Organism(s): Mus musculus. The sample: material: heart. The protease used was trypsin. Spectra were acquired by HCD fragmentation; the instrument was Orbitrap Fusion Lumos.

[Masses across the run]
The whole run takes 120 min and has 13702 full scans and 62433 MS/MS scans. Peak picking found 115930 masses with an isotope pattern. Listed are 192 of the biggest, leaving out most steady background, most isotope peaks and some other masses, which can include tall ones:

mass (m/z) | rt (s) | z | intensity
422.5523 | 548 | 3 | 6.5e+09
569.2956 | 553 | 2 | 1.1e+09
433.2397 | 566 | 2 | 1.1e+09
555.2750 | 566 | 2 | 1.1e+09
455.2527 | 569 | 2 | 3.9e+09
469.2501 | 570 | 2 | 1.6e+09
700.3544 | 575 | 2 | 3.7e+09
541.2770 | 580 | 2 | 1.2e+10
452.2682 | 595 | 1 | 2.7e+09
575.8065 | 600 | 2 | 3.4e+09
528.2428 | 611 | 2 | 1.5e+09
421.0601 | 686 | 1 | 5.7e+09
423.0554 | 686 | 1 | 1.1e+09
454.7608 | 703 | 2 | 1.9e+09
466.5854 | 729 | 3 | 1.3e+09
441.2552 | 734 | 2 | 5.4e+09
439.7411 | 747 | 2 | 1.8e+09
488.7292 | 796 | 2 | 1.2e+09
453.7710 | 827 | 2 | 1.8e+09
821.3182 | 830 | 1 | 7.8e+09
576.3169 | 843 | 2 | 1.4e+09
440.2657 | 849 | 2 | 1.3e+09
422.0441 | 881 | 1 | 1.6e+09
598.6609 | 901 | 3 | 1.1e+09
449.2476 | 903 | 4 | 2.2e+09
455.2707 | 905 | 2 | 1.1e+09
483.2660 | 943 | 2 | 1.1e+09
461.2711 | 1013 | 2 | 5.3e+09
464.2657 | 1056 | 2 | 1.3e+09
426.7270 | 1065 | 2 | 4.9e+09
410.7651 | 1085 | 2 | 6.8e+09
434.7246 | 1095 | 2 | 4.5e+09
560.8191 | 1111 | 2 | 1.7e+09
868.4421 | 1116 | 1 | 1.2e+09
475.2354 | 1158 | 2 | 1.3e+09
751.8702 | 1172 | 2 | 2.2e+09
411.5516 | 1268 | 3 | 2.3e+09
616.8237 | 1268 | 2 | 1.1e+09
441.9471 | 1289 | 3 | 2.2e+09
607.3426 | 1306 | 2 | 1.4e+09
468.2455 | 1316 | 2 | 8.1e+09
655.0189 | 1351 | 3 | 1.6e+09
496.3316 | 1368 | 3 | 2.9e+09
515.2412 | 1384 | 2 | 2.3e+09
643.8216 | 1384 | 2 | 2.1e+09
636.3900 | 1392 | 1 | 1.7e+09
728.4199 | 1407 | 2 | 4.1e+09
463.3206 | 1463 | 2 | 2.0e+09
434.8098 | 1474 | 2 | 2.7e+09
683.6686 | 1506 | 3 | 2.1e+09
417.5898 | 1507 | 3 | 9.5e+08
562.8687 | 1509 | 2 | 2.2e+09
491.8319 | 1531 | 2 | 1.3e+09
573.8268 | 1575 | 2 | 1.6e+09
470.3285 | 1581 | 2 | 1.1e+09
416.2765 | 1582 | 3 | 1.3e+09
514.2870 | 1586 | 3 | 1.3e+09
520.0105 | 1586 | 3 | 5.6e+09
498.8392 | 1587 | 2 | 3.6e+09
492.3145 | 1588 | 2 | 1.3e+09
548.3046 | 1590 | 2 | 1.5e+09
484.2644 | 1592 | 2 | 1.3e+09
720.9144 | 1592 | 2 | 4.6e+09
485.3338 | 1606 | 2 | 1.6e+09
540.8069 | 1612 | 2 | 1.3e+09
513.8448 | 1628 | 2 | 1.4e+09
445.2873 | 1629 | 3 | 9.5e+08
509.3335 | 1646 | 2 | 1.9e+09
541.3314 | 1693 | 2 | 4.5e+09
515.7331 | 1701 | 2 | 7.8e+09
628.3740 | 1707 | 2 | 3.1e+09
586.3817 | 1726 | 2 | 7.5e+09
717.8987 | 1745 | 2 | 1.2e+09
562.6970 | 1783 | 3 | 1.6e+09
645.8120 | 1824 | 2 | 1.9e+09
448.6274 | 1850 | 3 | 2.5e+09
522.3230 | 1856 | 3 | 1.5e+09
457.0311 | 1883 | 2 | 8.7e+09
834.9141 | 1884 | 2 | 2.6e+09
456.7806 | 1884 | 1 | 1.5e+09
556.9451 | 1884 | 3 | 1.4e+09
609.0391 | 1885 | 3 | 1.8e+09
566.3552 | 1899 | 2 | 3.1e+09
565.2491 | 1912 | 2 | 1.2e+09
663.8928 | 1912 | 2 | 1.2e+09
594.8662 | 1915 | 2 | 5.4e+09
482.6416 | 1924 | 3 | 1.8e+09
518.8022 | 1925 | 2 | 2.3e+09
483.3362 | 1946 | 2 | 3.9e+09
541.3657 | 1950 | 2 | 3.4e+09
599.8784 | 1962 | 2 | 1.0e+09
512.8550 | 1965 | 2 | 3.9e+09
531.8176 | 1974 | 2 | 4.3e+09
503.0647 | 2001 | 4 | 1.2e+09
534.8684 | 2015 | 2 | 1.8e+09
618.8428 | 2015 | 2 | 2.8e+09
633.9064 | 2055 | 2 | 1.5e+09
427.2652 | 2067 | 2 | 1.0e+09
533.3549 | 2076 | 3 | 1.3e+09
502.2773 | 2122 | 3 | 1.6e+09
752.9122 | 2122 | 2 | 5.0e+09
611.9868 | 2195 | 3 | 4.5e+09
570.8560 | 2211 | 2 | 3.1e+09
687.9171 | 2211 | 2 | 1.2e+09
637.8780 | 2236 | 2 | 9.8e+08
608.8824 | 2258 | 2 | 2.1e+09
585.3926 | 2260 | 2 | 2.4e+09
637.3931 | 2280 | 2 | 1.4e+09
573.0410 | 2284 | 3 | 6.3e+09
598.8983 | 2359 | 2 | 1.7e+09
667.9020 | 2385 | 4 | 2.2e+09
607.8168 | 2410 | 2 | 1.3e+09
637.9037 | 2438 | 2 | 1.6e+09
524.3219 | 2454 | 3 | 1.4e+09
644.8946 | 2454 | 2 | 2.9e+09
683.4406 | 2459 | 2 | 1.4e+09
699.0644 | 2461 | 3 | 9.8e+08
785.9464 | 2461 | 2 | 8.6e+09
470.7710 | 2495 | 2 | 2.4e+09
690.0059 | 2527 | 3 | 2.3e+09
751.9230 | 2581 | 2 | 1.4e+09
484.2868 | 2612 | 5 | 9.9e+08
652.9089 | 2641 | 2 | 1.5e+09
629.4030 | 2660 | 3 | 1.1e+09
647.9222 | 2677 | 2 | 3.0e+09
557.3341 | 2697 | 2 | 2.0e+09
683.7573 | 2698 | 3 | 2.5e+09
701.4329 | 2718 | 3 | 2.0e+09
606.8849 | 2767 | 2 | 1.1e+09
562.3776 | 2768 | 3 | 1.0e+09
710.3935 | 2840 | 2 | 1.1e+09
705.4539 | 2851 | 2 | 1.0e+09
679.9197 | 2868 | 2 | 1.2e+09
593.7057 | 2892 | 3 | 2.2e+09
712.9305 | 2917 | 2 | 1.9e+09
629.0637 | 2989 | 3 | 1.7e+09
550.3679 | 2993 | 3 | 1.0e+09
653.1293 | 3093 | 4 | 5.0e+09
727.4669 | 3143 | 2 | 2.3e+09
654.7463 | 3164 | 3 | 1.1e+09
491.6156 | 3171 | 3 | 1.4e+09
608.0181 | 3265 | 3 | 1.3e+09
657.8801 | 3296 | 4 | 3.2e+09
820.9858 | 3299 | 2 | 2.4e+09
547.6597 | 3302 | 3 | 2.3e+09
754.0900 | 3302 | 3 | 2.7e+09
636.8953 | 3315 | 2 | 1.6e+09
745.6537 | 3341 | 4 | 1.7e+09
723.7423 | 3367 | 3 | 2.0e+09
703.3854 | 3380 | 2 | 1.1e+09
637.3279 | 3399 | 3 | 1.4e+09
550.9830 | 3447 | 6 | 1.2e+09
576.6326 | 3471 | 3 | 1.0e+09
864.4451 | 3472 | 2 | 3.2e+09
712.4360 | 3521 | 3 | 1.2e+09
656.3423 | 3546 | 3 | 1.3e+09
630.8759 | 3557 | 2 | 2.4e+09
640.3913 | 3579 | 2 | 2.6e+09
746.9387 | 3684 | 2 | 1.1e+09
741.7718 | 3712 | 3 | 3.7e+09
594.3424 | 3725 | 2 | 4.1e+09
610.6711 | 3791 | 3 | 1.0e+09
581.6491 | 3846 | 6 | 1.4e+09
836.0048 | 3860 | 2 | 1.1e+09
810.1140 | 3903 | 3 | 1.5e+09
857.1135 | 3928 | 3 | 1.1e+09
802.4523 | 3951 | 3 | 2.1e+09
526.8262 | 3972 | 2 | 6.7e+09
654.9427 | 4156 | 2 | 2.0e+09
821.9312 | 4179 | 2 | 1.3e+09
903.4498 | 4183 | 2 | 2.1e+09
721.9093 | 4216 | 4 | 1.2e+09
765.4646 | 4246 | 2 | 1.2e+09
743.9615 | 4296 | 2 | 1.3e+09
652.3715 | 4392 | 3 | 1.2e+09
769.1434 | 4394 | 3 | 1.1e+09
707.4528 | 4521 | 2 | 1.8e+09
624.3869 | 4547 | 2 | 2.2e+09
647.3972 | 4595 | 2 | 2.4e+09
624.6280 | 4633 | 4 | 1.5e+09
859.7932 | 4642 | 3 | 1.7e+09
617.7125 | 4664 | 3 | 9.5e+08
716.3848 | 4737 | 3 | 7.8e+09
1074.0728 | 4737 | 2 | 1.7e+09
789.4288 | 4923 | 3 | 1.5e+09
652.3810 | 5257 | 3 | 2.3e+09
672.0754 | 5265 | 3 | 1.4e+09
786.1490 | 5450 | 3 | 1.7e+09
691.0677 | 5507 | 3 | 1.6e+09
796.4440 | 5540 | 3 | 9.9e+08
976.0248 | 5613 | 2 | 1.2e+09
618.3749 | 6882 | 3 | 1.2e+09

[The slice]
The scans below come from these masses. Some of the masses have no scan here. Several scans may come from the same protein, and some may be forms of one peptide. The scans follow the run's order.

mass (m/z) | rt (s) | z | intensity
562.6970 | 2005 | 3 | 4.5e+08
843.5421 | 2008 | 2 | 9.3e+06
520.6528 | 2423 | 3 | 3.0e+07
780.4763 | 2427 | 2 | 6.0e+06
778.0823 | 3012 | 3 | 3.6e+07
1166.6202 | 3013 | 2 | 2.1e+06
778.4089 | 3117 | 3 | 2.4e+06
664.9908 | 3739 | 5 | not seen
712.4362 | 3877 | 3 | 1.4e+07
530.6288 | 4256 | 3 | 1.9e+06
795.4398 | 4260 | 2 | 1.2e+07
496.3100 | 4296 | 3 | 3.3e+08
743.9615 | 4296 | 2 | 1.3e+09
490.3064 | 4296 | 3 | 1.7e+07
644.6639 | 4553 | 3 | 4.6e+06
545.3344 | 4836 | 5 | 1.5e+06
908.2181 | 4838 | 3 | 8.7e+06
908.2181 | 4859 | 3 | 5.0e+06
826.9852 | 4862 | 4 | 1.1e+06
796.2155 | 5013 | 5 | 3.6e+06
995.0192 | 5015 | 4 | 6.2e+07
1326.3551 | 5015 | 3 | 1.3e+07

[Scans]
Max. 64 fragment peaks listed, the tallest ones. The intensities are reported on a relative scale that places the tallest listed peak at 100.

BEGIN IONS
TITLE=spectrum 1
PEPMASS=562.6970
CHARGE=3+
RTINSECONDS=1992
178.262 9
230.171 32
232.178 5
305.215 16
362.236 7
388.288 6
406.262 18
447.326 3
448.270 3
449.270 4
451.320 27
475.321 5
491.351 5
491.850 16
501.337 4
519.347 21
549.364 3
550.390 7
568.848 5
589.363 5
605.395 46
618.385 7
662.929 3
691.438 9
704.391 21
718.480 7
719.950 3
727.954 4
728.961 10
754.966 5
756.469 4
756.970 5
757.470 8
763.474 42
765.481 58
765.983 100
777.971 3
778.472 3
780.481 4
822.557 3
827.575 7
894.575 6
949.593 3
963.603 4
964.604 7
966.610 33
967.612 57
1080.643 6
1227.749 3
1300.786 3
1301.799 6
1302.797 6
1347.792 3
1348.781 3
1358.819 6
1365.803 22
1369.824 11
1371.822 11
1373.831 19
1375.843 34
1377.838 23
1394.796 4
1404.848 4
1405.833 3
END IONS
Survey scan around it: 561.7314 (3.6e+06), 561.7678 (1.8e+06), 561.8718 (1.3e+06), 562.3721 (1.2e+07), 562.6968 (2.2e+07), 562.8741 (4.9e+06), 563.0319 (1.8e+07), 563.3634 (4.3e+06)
Best match: [TMTpro]-GLNDK[TMTpro]VK[TMTpro]
Certainty: 0.90
Not ruled out: none close
From: Trifunctional enzyme subunit alpha, mitochondrial (Hadha, Q8BMS1)
What each peak is:
451.320 y1
550.390 y2
491.850 y3^2+
549.364 y4^2+
662.929 y6^2+
362.236 b1
475.321 b2
589.363 b3
704.391 b4
568.848 b5^2+
618.385 b6^2+
447.326 a2
305.215 tag ion

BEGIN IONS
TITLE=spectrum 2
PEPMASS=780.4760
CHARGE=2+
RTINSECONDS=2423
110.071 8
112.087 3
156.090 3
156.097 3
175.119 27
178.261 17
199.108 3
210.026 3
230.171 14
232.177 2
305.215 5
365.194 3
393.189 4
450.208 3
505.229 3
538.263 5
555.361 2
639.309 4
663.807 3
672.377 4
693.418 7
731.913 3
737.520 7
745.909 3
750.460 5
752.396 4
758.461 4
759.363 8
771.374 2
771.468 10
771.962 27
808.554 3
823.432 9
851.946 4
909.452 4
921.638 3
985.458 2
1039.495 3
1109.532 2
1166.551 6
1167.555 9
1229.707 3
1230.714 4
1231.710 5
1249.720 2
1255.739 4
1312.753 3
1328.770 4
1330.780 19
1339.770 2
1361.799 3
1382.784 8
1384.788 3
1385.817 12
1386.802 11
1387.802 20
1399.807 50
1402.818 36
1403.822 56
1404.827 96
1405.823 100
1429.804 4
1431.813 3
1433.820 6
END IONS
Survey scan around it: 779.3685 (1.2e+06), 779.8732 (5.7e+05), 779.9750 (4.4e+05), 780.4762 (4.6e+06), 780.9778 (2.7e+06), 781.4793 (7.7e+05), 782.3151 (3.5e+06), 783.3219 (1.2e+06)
Best match: [TMTpro]-K[TMTpro]ALTSFER
Certainty: 0.99
Not ruled out: none close
From: Trifunctional enzyme subunit alpha, mitochondrial (Hadha, Q8BMS1)
What each peak is:
175.119 y1
538.263 y4
639.309 y5
752.396 y6
823.432 y7
737.520 b1
808.554 b2
921.638 b3
555.361 b5^2+
1385.817 b7
693.418 b7^2+
771.468 p-18^2+
771.962 p-17^2+
112.087 R-17 immonium
305.215 tag ion

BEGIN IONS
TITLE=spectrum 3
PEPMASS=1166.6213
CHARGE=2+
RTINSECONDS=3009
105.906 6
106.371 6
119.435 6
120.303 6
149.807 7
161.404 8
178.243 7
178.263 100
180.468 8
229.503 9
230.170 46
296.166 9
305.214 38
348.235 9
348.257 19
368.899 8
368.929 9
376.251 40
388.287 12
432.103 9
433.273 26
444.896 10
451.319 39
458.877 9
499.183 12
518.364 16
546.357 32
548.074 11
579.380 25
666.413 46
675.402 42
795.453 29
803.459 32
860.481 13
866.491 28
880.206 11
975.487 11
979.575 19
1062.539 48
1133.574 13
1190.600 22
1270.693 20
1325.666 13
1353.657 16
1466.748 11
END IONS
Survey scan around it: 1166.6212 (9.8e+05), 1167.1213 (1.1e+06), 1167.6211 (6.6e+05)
Best match: [TMTpro]-AGLEQGSDAGYLAESQK[TMTpro]
Certainty: 0.99
Not ruled out: none close
From: Trifunctional enzyme subunit alpha, mitochondrial (Hadha, Q8BMS1)
What each peak is:
451.319 y1
579.380 y2
666.413 y3
795.453 y4
866.491 y5
979.575 y6
1270.693 y9
376.251 b1
433.273 b2
546.357 b3
675.402 b4
803.459 b5
860.481 b6
1062.539 b8
1133.574 b9
1190.600 b10
1353.657 b11
1466.748 b12
348.257 a1
518.364 a3
1325.666 a11
305.214 tag ion

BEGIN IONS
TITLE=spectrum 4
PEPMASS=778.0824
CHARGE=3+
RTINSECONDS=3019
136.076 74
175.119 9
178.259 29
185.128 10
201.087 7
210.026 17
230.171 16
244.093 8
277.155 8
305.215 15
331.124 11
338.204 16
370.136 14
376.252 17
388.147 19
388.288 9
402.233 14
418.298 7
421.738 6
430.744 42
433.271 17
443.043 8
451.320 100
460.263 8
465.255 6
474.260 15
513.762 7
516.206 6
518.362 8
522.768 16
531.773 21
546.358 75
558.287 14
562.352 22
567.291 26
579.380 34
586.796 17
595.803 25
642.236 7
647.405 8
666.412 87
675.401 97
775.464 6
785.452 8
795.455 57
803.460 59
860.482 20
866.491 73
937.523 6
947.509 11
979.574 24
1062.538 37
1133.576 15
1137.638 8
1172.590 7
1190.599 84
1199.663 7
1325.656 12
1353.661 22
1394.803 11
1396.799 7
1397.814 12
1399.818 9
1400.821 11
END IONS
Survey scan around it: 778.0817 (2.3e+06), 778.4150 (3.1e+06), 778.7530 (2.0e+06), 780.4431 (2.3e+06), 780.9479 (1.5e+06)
Same neutral mass as scan 3, at another charge and at about the same time. The peaks in common include that scan's b10, b11, y1, y2, y3, y4, y5 and y6.
Best match: [TMTpro]-AGLEQGSDAGYLAESQK[TMTpro]
Certainty: 0.99
Not ruled out: none close
From: Trifunctional enzyme subunit alpha, mitochondrial (Hadha, Q8BMS1)
What each peak is:
451.320 y1
579.380 y2
666.412 y3
795.455 y4
866.491 y5
979.574 y6
1199.663 y8
376.252 b1
433.271 b2
546.358 b3
675.401 b4
803.460 b5
860.482 b6
947.509 b7
1062.538 b8
1133.576 b9
1190.599 b10
1353.661 b11
562.352 y2-17
785.452 b5-18
1172.590 b10-18
518.362 a3
647.405 a4
775.464 a5
185.128 int(LA)
201.087 int(AE)
244.093 int(DAG)
277.155 int(YL)
331.124 int(GSDA)
388.147 int(QGSD)
136.076 Y immonium
305.215 tag ion

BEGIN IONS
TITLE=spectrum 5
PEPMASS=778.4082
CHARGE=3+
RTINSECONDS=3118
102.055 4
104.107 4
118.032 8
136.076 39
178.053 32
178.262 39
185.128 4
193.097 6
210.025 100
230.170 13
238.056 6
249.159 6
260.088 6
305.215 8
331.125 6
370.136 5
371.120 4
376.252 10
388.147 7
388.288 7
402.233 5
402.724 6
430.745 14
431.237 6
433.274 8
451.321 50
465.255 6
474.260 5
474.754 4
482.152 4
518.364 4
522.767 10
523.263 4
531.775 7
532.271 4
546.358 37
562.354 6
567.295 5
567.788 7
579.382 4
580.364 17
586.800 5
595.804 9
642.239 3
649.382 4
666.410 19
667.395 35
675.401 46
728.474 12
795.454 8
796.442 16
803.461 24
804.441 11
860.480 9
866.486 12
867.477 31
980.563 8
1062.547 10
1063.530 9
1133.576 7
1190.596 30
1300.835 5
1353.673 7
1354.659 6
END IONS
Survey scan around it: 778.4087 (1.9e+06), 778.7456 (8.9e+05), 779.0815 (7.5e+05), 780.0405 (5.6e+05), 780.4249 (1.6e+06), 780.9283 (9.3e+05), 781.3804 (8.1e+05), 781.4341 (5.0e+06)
Compared with scan 3, this peptide measures about 0.97 Da heavier. Recurring here: scan 3's b4, b5, b6, b8, b9, b10, b11 and y1. Moved by the same mass: scan 3's y2 to 580.364, y3 to 667.395, y4 to 796.442, y5 to 867.477, y6 to 980.563.
Best match: [TMTpro]-AGLEQGSDAGYLAESQ[Deamidated]K[TMTpro]
Certainty: 0.98
Not ruled out: none close
From: Trifunctional enzyme subunit alpha, mitochondrial (Hadha, Q8BMS1)
What each peak is:
451.321 y1
580.364 y2
667.395 y3
796.442 y4
867.477 y5
980.563 y6
376.252 b1
433.274 b2
546.358 b3
675.401 b4
803.461 b5
860.480 b6
1062.547 b8
1133.576 b9
1190.596 b10
1353.673 b11
562.354 y2-18
649.382 y3-18
518.364 a3
185.128 int(LA)
260.088 int(GSD)
331.125 int(GSDA)
388.147 int(QGSD)
102.055 E immonium
136.076 Y immonium
305.215 tag ion

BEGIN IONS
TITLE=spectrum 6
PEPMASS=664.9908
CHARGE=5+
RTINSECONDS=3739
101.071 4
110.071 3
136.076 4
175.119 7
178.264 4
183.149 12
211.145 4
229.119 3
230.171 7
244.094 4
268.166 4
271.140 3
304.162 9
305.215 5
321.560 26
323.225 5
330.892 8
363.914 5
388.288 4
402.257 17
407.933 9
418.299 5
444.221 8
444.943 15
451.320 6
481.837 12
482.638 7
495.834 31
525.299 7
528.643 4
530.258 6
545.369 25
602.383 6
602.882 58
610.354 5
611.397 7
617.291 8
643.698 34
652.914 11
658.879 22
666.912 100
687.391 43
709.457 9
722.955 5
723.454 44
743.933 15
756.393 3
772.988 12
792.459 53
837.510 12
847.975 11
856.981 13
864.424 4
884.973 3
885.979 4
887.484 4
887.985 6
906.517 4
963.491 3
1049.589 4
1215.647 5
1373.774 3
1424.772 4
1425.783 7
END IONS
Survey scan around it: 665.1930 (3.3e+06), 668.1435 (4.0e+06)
Best match: [TMTpro]-K[TMTpro]M[Oxidation]GLVDQLVEPLGPGIK[TMTpro]SPEER
Certainty: 0.98
Not ruled out: none close
From: Trifunctional enzyme subunit alpha, mitochondrial (Hadha, Q8BMS1)
What each peak is:
175.119 y1
304.162 y2
530.258 y4
617.291 y5
1049.589 y6
525.299 y6^2+
610.354 y8^2+
658.879 y9^2+
1373.774 y10
687.391 y10^2+
743.933 y11^2+
792.459 y12^2+
528.643 y12^3+
856.981 y13^2+
906.517 y14^2+
847.975 y13-18^2+
268.166 int(PLG)
101.071 Q immonium
305.215 tag ion

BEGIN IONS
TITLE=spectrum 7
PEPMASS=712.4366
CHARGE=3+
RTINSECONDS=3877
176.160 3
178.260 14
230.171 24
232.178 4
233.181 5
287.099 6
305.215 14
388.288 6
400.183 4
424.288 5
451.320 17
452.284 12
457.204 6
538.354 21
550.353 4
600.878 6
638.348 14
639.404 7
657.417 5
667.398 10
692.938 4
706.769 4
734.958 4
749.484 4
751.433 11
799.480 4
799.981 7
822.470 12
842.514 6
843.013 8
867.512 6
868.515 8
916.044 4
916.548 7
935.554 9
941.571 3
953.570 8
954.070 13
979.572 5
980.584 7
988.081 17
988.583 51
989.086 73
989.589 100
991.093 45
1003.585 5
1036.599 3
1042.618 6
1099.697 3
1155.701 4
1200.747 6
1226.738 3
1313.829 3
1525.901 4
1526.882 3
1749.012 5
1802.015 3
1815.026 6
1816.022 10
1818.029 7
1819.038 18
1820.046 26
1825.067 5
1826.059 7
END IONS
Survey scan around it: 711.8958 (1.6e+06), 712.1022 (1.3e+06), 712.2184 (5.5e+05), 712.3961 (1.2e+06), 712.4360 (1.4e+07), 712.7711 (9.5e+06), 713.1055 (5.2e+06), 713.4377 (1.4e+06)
Best match: [TMTpro]-FGELALTK[TMTpro]ESK[TMTpro]
Certainty: 0.99
Not ruled out: none close
From: Trifunctional enzyme subunit alpha, mitochondrial (Hadha, Q8BMS1)
What each peak is:
451.320 y1
538.354 y2
667.398 y3
1099.697 y4
550.353 y4^2+
1200.747 y5
600.878 y5^2+
1313.829 y6
657.417 y6^2+
692.938 y7^2+
749.484 y8^2+
842.514 y10^2+
452.284 b1
638.348 b3
751.433 b4
822.470 b5
935.554 b6
1036.599 b7
734.958 b8^2+
799.480 b9^2+
424.288 a1
305.215 tag ion
799.981 b9^2+ iso1
843.013 y10^2+ iso1

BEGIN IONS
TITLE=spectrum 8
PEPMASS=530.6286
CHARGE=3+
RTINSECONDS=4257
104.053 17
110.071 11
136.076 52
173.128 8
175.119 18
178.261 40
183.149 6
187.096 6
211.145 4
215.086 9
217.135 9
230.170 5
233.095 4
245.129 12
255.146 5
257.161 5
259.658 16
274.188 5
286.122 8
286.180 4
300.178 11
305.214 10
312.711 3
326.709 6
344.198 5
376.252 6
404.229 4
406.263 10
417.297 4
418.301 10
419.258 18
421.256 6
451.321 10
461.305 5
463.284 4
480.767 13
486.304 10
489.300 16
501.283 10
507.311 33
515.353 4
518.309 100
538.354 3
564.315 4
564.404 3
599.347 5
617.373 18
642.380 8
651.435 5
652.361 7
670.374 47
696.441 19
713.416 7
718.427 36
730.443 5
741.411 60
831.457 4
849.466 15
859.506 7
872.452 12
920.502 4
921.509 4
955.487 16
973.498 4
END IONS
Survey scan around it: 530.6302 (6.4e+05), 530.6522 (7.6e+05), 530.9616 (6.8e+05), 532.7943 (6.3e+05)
Best match: [TMTpro]-TTYAMTVPFVR
Certainty: 0.99
Not ruled out: none close
From: Trifunctional enzyme subunit alpha, mitochondrial (Hadha, Q8BMS1)
What each peak is:
175.119 y1
274.188 y2
421.256 y3
518.309 y4
259.658 y4^2+
617.373 y5
718.427 y6
849.466 y7
920.502 y8
406.263 b1
507.311 b2
670.374 b3
741.411 b4
872.452 b5
973.498 b6
257.161 y2-17
404.229 y3-17
501.283 y4-17
831.457 y7-18
489.300 b2-18
652.361 b3-18
955.487 b6-18
642.380 a3
713.416 a4
215.086 int(MT-18)
217.135 int(PF-28)
233.095 int(MT)
245.129 int(PF)
344.198 int(VPF)
104.053 M immonium
136.076 Y immonium
305.214 tag ion
921.509 y8 iso1

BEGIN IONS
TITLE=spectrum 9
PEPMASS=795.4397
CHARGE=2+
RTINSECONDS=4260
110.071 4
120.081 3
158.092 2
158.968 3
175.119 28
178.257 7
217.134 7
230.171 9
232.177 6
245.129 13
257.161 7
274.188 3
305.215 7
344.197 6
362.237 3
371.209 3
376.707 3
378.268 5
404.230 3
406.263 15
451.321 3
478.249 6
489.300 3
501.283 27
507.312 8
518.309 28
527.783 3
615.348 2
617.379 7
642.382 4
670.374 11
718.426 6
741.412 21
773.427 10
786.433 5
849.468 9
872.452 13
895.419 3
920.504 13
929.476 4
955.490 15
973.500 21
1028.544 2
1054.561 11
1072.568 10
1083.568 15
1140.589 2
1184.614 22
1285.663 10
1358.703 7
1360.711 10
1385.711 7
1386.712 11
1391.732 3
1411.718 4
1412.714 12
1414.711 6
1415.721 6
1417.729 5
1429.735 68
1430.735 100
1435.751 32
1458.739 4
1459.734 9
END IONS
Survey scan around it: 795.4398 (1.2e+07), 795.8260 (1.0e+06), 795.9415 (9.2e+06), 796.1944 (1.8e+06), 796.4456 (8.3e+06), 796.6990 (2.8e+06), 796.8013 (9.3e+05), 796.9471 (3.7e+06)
Same neutral mass as scan 8, at another charge and at about the same time. Recurring here: that scan's b6, y1, y2, y4, y5, y6, y7 and y8.
Best match: [TMTpro]-TTYAMTVPFVR
Certainty: 0.99
Not ruled out: none close
From: Trifunctional enzyme subunit alpha, mitochondrial (Hadha, Q8BMS1)
What each peak is:
175.119 y1
274.188 y2
518.309 y4
617.379 y5
718.426 y6
849.468 y7
920.504 y8
1083.568 y9
1184.614 y10
406.263 b1
507.312 b2
670.374 b3
741.412 b4
872.452 b5
973.500 b6
1072.568 b7
158.092 y1-17
257.161 y2-17
404.230 y3-17
501.283 y4-17
489.300 b2-18
955.490 b6-18
1054.561 b7-18
378.268 a1
642.382 a3
786.433 p-18^2+
217.134 int(PF-28)
245.129 int(PF)
344.197 int(VPF)
120.081 F immonium
305.215 tag ion

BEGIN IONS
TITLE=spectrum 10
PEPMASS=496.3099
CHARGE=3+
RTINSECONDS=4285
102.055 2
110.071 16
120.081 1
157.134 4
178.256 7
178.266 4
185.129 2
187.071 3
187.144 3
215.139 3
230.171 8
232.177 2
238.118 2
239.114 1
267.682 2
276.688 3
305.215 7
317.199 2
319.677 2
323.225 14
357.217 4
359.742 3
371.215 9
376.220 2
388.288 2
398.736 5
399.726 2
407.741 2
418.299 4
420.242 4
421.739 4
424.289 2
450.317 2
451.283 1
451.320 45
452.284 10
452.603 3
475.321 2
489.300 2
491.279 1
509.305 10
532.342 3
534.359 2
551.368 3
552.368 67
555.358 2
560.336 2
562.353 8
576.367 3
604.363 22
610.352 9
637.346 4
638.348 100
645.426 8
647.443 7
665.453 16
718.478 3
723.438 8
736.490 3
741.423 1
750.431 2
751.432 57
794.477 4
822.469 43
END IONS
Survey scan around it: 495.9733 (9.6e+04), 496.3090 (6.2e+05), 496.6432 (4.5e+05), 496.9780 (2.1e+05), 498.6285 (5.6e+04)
Relative to scan 7, this peptide measures about 648.38 Da lighter. Shared peaks include that scan's b1, b3, b4, b5 and y1. Shifted by that mass, divided by the ion's charge: scan 7's y5 to 552.368 (y2 here), y5^2+ to 276.688 (y2^2+ here), y6 to 665.453 (y3 here).
Best match: [TMTpro]-FGELALTK[TMTpro]
Certainty: 0.99
Not ruled out: none close
From: Trifunctional enzyme subunit alpha, mitochondrial (Hadha, Q8BMS1)
What each peak is:
451.320 y1
552.368 y2
276.688 y2^2+
665.453 y3
736.490 y4
452.284 b1
509.305 b2
638.348 b3
751.432 b4
822.469 b5
534.359 y2-18
267.682 y2-18^2+
647.443 y3-18
718.478 y4-18
359.742 y4-18^2+
424.289 a1
610.352 a3
723.438 a4
794.477 a5
157.134 int(LA-28)
185.129 int(LA)
187.071 int(GE)
187.144 int(LT-28)
215.139 int(LT)
102.055 E immonium
120.081 F immonium
305.215 tag ion

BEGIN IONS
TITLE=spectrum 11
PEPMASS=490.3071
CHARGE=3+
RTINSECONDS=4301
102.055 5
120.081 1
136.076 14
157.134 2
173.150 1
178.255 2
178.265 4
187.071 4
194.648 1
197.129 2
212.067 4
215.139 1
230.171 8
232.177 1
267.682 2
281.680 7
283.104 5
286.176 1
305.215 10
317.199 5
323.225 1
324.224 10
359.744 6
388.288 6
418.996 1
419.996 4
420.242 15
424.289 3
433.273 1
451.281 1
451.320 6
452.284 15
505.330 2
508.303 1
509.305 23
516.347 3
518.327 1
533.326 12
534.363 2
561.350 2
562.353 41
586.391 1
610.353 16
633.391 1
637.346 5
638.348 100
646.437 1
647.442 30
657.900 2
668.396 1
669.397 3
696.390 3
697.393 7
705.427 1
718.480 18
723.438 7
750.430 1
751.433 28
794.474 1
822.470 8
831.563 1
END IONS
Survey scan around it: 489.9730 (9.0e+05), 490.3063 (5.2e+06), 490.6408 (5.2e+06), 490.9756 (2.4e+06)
Against scan 10, the neutral mass is about 18.01 Da lighter. Recurring here: that scan's b1, b2, b3, b4, b5 and y1. Moved by the same mass, divided by the ion's charge: that scan's y2 to 534.363, y2^2+ to 267.682, y3 to 647.442, y4 to 718.480.
Best match: [TMTpro]-FGELALT[Dehydrated]K[TMTpro]
Certainty: 0.90
Not ruled out: none close
From: Trifunctional enzyme subunit alpha, mitochondrial (Hadha, Q8BMS1)
What each peak is:
451.320 y1
534.363 y2
267.682 y2^2+
647.442 y3
324.224 y3^2+
718.480 y4
359.744 y4^2+
831.563 y5
452.284 b1
509.305 b2
638.348 b3
751.433 b4
822.470 b5
516.347 y2-18
424.289 a1
610.353 a3
723.438 a4
794.474 a5
187.071 int(GE)
197.129 int(LT[Dehydrated])
102.055 E immonium
120.081 F immonium
305.215 tag ion

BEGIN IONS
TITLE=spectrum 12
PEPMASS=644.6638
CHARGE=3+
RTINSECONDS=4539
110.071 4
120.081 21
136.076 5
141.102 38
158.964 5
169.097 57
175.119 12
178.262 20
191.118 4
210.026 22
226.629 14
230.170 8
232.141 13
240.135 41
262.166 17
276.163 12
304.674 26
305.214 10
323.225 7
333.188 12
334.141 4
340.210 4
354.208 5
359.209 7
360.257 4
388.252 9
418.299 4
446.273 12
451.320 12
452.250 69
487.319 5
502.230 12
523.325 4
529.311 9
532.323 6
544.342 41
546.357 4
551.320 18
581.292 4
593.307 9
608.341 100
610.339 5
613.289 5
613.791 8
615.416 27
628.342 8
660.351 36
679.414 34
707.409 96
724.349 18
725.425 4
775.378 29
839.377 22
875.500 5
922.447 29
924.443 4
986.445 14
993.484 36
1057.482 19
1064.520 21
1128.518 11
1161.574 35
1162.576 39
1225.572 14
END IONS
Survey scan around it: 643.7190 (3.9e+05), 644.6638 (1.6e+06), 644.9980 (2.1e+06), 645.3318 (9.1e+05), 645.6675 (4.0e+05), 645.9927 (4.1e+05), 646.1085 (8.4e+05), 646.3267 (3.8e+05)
Best match: [TMTpro]-M[Oxidation]VGVPAAFDMM[Oxidation]LTGR
Certainty: 0.90
Not ruled out: [TMTpro]-M[Oxidation]VGVPAAFDM[Oxidation]MLTGR (confidence 0.05)
These differ only in where the modification sits.
From: Trifunctional enzyme subunit alpha, mitochondrial (Hadha, Q8BMS1)
What each peak is (best match):
175.119 y1
232.141 y2
333.188 y3
446.273 y4
593.307 y5
724.349 y6
839.377 y7
986.445 y8
1057.482 y9
1128.518 y10
1225.572 y11
613.289 y11^2+
452.250 b1
551.320 b2
608.341 b3
707.409 b4
875.500 b6
529.311 y5-64
660.351 y6-64
775.378 y7-64
922.447 y8-64
993.484 y9-64
1064.520 y10-64
1161.574 y11-64
581.292 y11-64^2+
487.319 b2-64
544.342 b3-64
523.325 a2
679.414 a4
240.135 int(PAA)
334.141 int(AFD)
502.230 int(PAAFD)
120.081 F immonium
305.214 tag ion
1162.576 y11-64 iso1

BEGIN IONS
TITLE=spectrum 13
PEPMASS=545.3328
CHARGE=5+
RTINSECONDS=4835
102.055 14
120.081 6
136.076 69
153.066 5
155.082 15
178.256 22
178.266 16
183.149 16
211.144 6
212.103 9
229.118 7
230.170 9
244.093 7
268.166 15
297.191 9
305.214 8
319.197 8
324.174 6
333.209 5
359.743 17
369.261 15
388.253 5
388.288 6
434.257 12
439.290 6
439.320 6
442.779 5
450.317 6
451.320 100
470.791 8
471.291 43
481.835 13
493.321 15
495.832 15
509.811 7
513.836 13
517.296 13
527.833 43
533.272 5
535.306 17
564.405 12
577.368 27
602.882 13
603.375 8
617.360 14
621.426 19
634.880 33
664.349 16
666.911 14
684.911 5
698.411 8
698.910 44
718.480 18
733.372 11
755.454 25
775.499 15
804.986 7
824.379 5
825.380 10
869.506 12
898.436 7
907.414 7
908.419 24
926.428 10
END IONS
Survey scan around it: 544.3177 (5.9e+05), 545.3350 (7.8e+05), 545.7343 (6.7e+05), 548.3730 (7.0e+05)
Relative to scan 6, this peptide measures about 598.29 Da lighter. Moved by the same mass, divided by the ion's charge: scan 6's y9^2+ to 359.743 (y4^2+ here), y10 to 775.499 (y5 here), y10^2+ to 388.253 (y5^2+ here), y12^2+ to 493.321 (y7^2+ here).
Best match: [TMTpro]-K[TMTpro]M[Oxidation]GLVDQLVEPLGPGIK[TMTpro]
Certainty: 0.99
Not ruled out: none close
From: Trifunctional enzyme subunit alpha, mitochondrial (Hadha, Q8BMS1)
What each peak is:
451.320 y1
564.405 y2
621.426 y3
718.480 y4
359.743 y4^2+
775.499 y5
388.253 y5^2+
493.321 y7^2+
369.261 b1^2+
442.779 b2^2+
471.291 b3^2+
527.833 b4^2+
577.368 b5^2+
634.880 b6^2+
698.910 b7^2+
755.454 b8^2+
804.986 b9^2+
869.506 b10^2+
155.082 int(GP)
183.149 int(PL-28)
211.144 int(PL)
212.103 int(GPG)
229.118 int(VE)
244.093 int(DQ)
268.166 int(PLG)
102.055 E immonium
305.214 tag ion

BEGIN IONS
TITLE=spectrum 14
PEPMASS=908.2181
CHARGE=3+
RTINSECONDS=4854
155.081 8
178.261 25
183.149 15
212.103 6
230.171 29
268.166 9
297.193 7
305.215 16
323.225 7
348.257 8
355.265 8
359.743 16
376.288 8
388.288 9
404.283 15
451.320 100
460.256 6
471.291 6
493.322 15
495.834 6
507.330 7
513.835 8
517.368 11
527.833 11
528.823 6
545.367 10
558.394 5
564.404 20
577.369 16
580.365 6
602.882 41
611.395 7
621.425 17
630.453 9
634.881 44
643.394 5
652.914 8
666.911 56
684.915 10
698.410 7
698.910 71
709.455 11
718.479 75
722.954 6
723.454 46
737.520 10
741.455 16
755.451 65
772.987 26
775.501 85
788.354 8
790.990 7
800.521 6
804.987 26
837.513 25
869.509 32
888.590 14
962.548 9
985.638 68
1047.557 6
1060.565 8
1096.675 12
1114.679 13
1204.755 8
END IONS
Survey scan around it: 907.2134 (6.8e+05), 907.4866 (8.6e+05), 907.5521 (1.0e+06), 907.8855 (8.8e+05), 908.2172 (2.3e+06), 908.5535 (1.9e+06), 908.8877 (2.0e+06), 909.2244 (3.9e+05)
The same neutral mass as scan 13, at another charge and at about the same time. Shared peaks include scan 13's b10^2+, y1, y2, y3, y4, y4^2+, y5 and y7^2+.
Best match: [TMTpro]-K[TMTpro]M[Oxidation]GLVDQLVEPLGPGIK[TMTpro]
Certainty: 0.99
Not ruled out: none close
From: Trifunctional enzyme subunit alpha, mitochondrial (Hadha, Q8BMS1)
What each peak is:
451.320 y1
564.404 y2
621.425 y3
718.479 y4
359.743 y4^2+
775.501 y5
888.590 y6
985.638 y7
493.322 y7^2+
1114.679 y8
737.520 b1
471.291 b3^2+
527.833 b4^2+
577.369 b5^2+
634.881 b6^2+
698.910 b7^2+
755.451 b8^2+
804.987 b9^2+
869.509 b10^2+
1096.675 y8-18
1204.755 b6-64
155.081 int(GP)
212.103 int(GPG)
268.166 int(PLG)
305.215 tag ion

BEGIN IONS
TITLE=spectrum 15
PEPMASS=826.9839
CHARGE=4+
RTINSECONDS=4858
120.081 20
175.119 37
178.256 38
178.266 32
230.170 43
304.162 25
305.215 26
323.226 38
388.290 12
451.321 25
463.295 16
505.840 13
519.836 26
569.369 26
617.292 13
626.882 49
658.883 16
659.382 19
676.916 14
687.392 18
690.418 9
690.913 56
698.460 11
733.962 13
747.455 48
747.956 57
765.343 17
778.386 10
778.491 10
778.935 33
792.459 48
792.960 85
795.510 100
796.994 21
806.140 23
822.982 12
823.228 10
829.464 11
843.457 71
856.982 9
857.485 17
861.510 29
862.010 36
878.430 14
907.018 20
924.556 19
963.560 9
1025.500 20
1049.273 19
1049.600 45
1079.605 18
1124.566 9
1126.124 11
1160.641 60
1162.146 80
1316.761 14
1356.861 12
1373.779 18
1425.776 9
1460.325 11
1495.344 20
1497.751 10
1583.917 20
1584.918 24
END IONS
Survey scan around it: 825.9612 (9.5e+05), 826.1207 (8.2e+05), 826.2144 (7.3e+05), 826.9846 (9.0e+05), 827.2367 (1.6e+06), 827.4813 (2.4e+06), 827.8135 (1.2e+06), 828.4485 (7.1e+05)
Relative to scan 6, the neutral mass is about 16.01 Da lighter. Shared peaks include scan 6's y2, y5, y6, y9^2+, y10, y10^2+, y12^2+ and y13^2+.
Best match: [TMTpro]-K[TMTpro]MGLVDQLVEPLGPGIK[TMTpro]SPEER
Certainty: 0.99
Not ruled out: none close
From: Trifunctional enzyme subunit alpha, mitochondrial (Hadha, Q8BMS1)
What each peak is:
175.119 y1
304.162 y2
617.292 y5
1049.600 y6
1316.761 y9
658.883 y9^2+
1373.779 y10
687.392 y10^2+
1583.917 y12
792.459 y12^2+
856.982 y13^2+
463.295 b3^2+
519.836 b4^2+
569.369 b5^2+
626.882 b6^2+
690.913 b7^2+
747.455 b8^2+
796.994 b9^2+
861.510 b10^2+
305.215 tag ion
659.382 y9^2+ iso1
747.956 b8^2+ iso1
792.960 y12^2+ iso1
857.485 y13^2+ iso1
862.010 b10^2+ iso1
1584.918 y12 iso1

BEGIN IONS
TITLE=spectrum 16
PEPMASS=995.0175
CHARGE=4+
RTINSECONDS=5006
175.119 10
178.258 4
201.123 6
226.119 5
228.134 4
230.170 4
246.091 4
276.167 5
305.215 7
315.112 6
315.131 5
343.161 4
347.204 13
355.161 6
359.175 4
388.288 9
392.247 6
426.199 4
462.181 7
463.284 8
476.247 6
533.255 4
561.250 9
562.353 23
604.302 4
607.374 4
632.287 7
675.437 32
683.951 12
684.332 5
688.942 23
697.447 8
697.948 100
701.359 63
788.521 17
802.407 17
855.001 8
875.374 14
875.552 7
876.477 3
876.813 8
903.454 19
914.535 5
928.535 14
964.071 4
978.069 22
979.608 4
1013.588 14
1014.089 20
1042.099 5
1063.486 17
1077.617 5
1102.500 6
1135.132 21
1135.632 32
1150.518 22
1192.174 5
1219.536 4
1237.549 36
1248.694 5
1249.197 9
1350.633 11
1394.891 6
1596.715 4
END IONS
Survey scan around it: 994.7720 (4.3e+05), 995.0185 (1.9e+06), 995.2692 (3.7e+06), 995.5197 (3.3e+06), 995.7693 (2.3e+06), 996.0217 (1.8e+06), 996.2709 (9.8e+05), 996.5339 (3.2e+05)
Best match: [TMTpro]-SAVLISSK[TMTpro]PGC[Carbamidomethyl]FVAGADINMLSSC[Carbamidomethyl]TTPQEATR
Certainty: 0.99
Not ruled out: none close
From: Trifunctional enzyme subunit alpha, mitochondrial (Hadha, Q8BMS1)
What each peak is:
175.119 y1
276.167 y2
347.204 y3
476.247 y4
604.302 y5
701.359 y6
802.407 y7
903.454 y8
1063.486 y9
1150.518 y10
1237.549 y11
1350.633 y12
392.247 b1
463.284 b2
562.353 b3
675.437 b4
788.521 b5
875.552 b6
1394.891 b8
697.948 b8^2+
855.001 b11^2+
928.535 b12^2+
978.069 b13^2+
1013.588 b14^2+
1042.099 b15^2+
1077.617 b16^2+
1135.132 b17^2+
1248.694 b19^2+
684.332 y6-17
1219.536 y11-18
688.942 b8-18^2+
201.123 int(IS)
226.119 int(PQ)
228.134 int(IN)
246.091 int(NM)
315.112 int(PGC[Carbamidomethyl])
315.131 int(AGAD)
343.161 int(DIN)
355.161 int(PQE)
359.175 int(INM)
426.199 int(PQEA)
462.181 int(PGC[Carbamidomethyl]F)
561.250 int(PGC[Carbamidomethyl]FV)
607.374 int(SSK[TMTpro])
632.287 int(PGC[Carbamidomethyl]FVA)
305.215 tag ion
1014.089 b14^2+ iso1
1135.632 b17^2+ iso1
1249.197 b19^2+ iso1

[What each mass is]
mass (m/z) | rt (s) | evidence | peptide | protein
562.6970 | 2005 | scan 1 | [TMTpro]-GLNDK[TMTpro]VK[TMTpro] | Hadha
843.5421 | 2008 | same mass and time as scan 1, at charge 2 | [TMTpro]-GLNDK[TMTpro]VK[TMTpro] | Hadha
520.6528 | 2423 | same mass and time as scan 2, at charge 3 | [TMTpro]-K[TMTpro]ALTSFER | Hadha
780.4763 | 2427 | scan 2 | [TMTpro]-K[TMTpro]ALTSFER | Hadha
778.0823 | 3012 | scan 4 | [TMTpro]-AGLEQGSDAGYLAESQK[TMTpro] | Hadha
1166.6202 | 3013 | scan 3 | [TMTpro]-AGLEQGSDAGYLAESQK[TMTpro] | Hadha
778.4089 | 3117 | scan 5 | [TMTpro]-AGLEQGSDAGYLAESQ[Deamidated]K[TMTpro] | Hadha
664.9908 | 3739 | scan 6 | [TMTpro]-K[TMTpro]M[Oxidation]GLVDQLVEPLGPGIK[TMTpro]SPEER | Hadha
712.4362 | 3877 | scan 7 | [TMTpro]-FGELALTK[TMTpro]ESK[TMTpro] | Hadha
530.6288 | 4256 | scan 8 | [TMTpro]-TTYAMTVPFVR | Hadha
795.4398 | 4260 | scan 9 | [TMTpro]-TTYAMTVPFVR | Hadha
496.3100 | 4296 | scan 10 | [TMTpro]-FGELALTK[TMTpro] | Hadha
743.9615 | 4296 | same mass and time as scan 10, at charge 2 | [TMTpro]-FGELALTK[TMTpro] | Hadha
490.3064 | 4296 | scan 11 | [TMTpro]-FGELALT[Dehydrated]K[TMTpro] | Hadha
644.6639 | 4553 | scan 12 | [TMTpro]-M[Oxidation]VGVPAAFDMM[Oxidation]LTGR (site uncertain) | Hadha
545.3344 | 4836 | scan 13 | [TMTpro]-K[TMTpro]M[Oxidation]GLVDQLVEPLGPGIK[TMTpro] | Hadha
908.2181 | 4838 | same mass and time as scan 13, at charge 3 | [TMTpro]-K[TMTpro]M[Oxidation]GLVDQLVEPLGPGIK[TMTpro] | Hadha
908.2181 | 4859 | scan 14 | [TMTpro]-K[TMTpro]M[Oxidation]GLVDQLVEPLGPGIK[TMTpro] | Hadha
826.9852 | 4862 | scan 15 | [TMTpro]-K[TMTpro]MGLVDQLVEPLGPGIK[TMTpro]SPEER | Hadha
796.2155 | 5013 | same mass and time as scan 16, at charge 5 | [TMTpro]-SAVLISSK[TMTpro]PGC[Carbamidomethyl]FVAGADINMLSSC[Carbamidomethyl]TTPQEATR | Hadha
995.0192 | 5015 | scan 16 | [TMTpro]-SAVLISSK[TMTpro]PGC[Carbamidomethyl]FVAGADINMLSSC[Carbamidomethyl]TTPQEATR | Hadha
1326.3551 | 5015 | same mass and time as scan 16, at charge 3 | [TMTpro]-SAVLISSK[TMTpro]PGC[Carbamidomethyl]FVAGADINMLSSC[Carbamidomethyl]TTPQEATR | Hadha

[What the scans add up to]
- Scans 1, 2, 3, 4, 5, 6, 7, 8, 9, 10, 11, 12, 13, 14, 15 and 16: 10 peptides of Trifunctional enzyme subunit alpha, mitochondrial (Hadha, Q8BMS1). These scans cover residues 87-118, 191-205, 214-235, 269-279, 310-337, 407-413 and 415-422 of its 763 residues.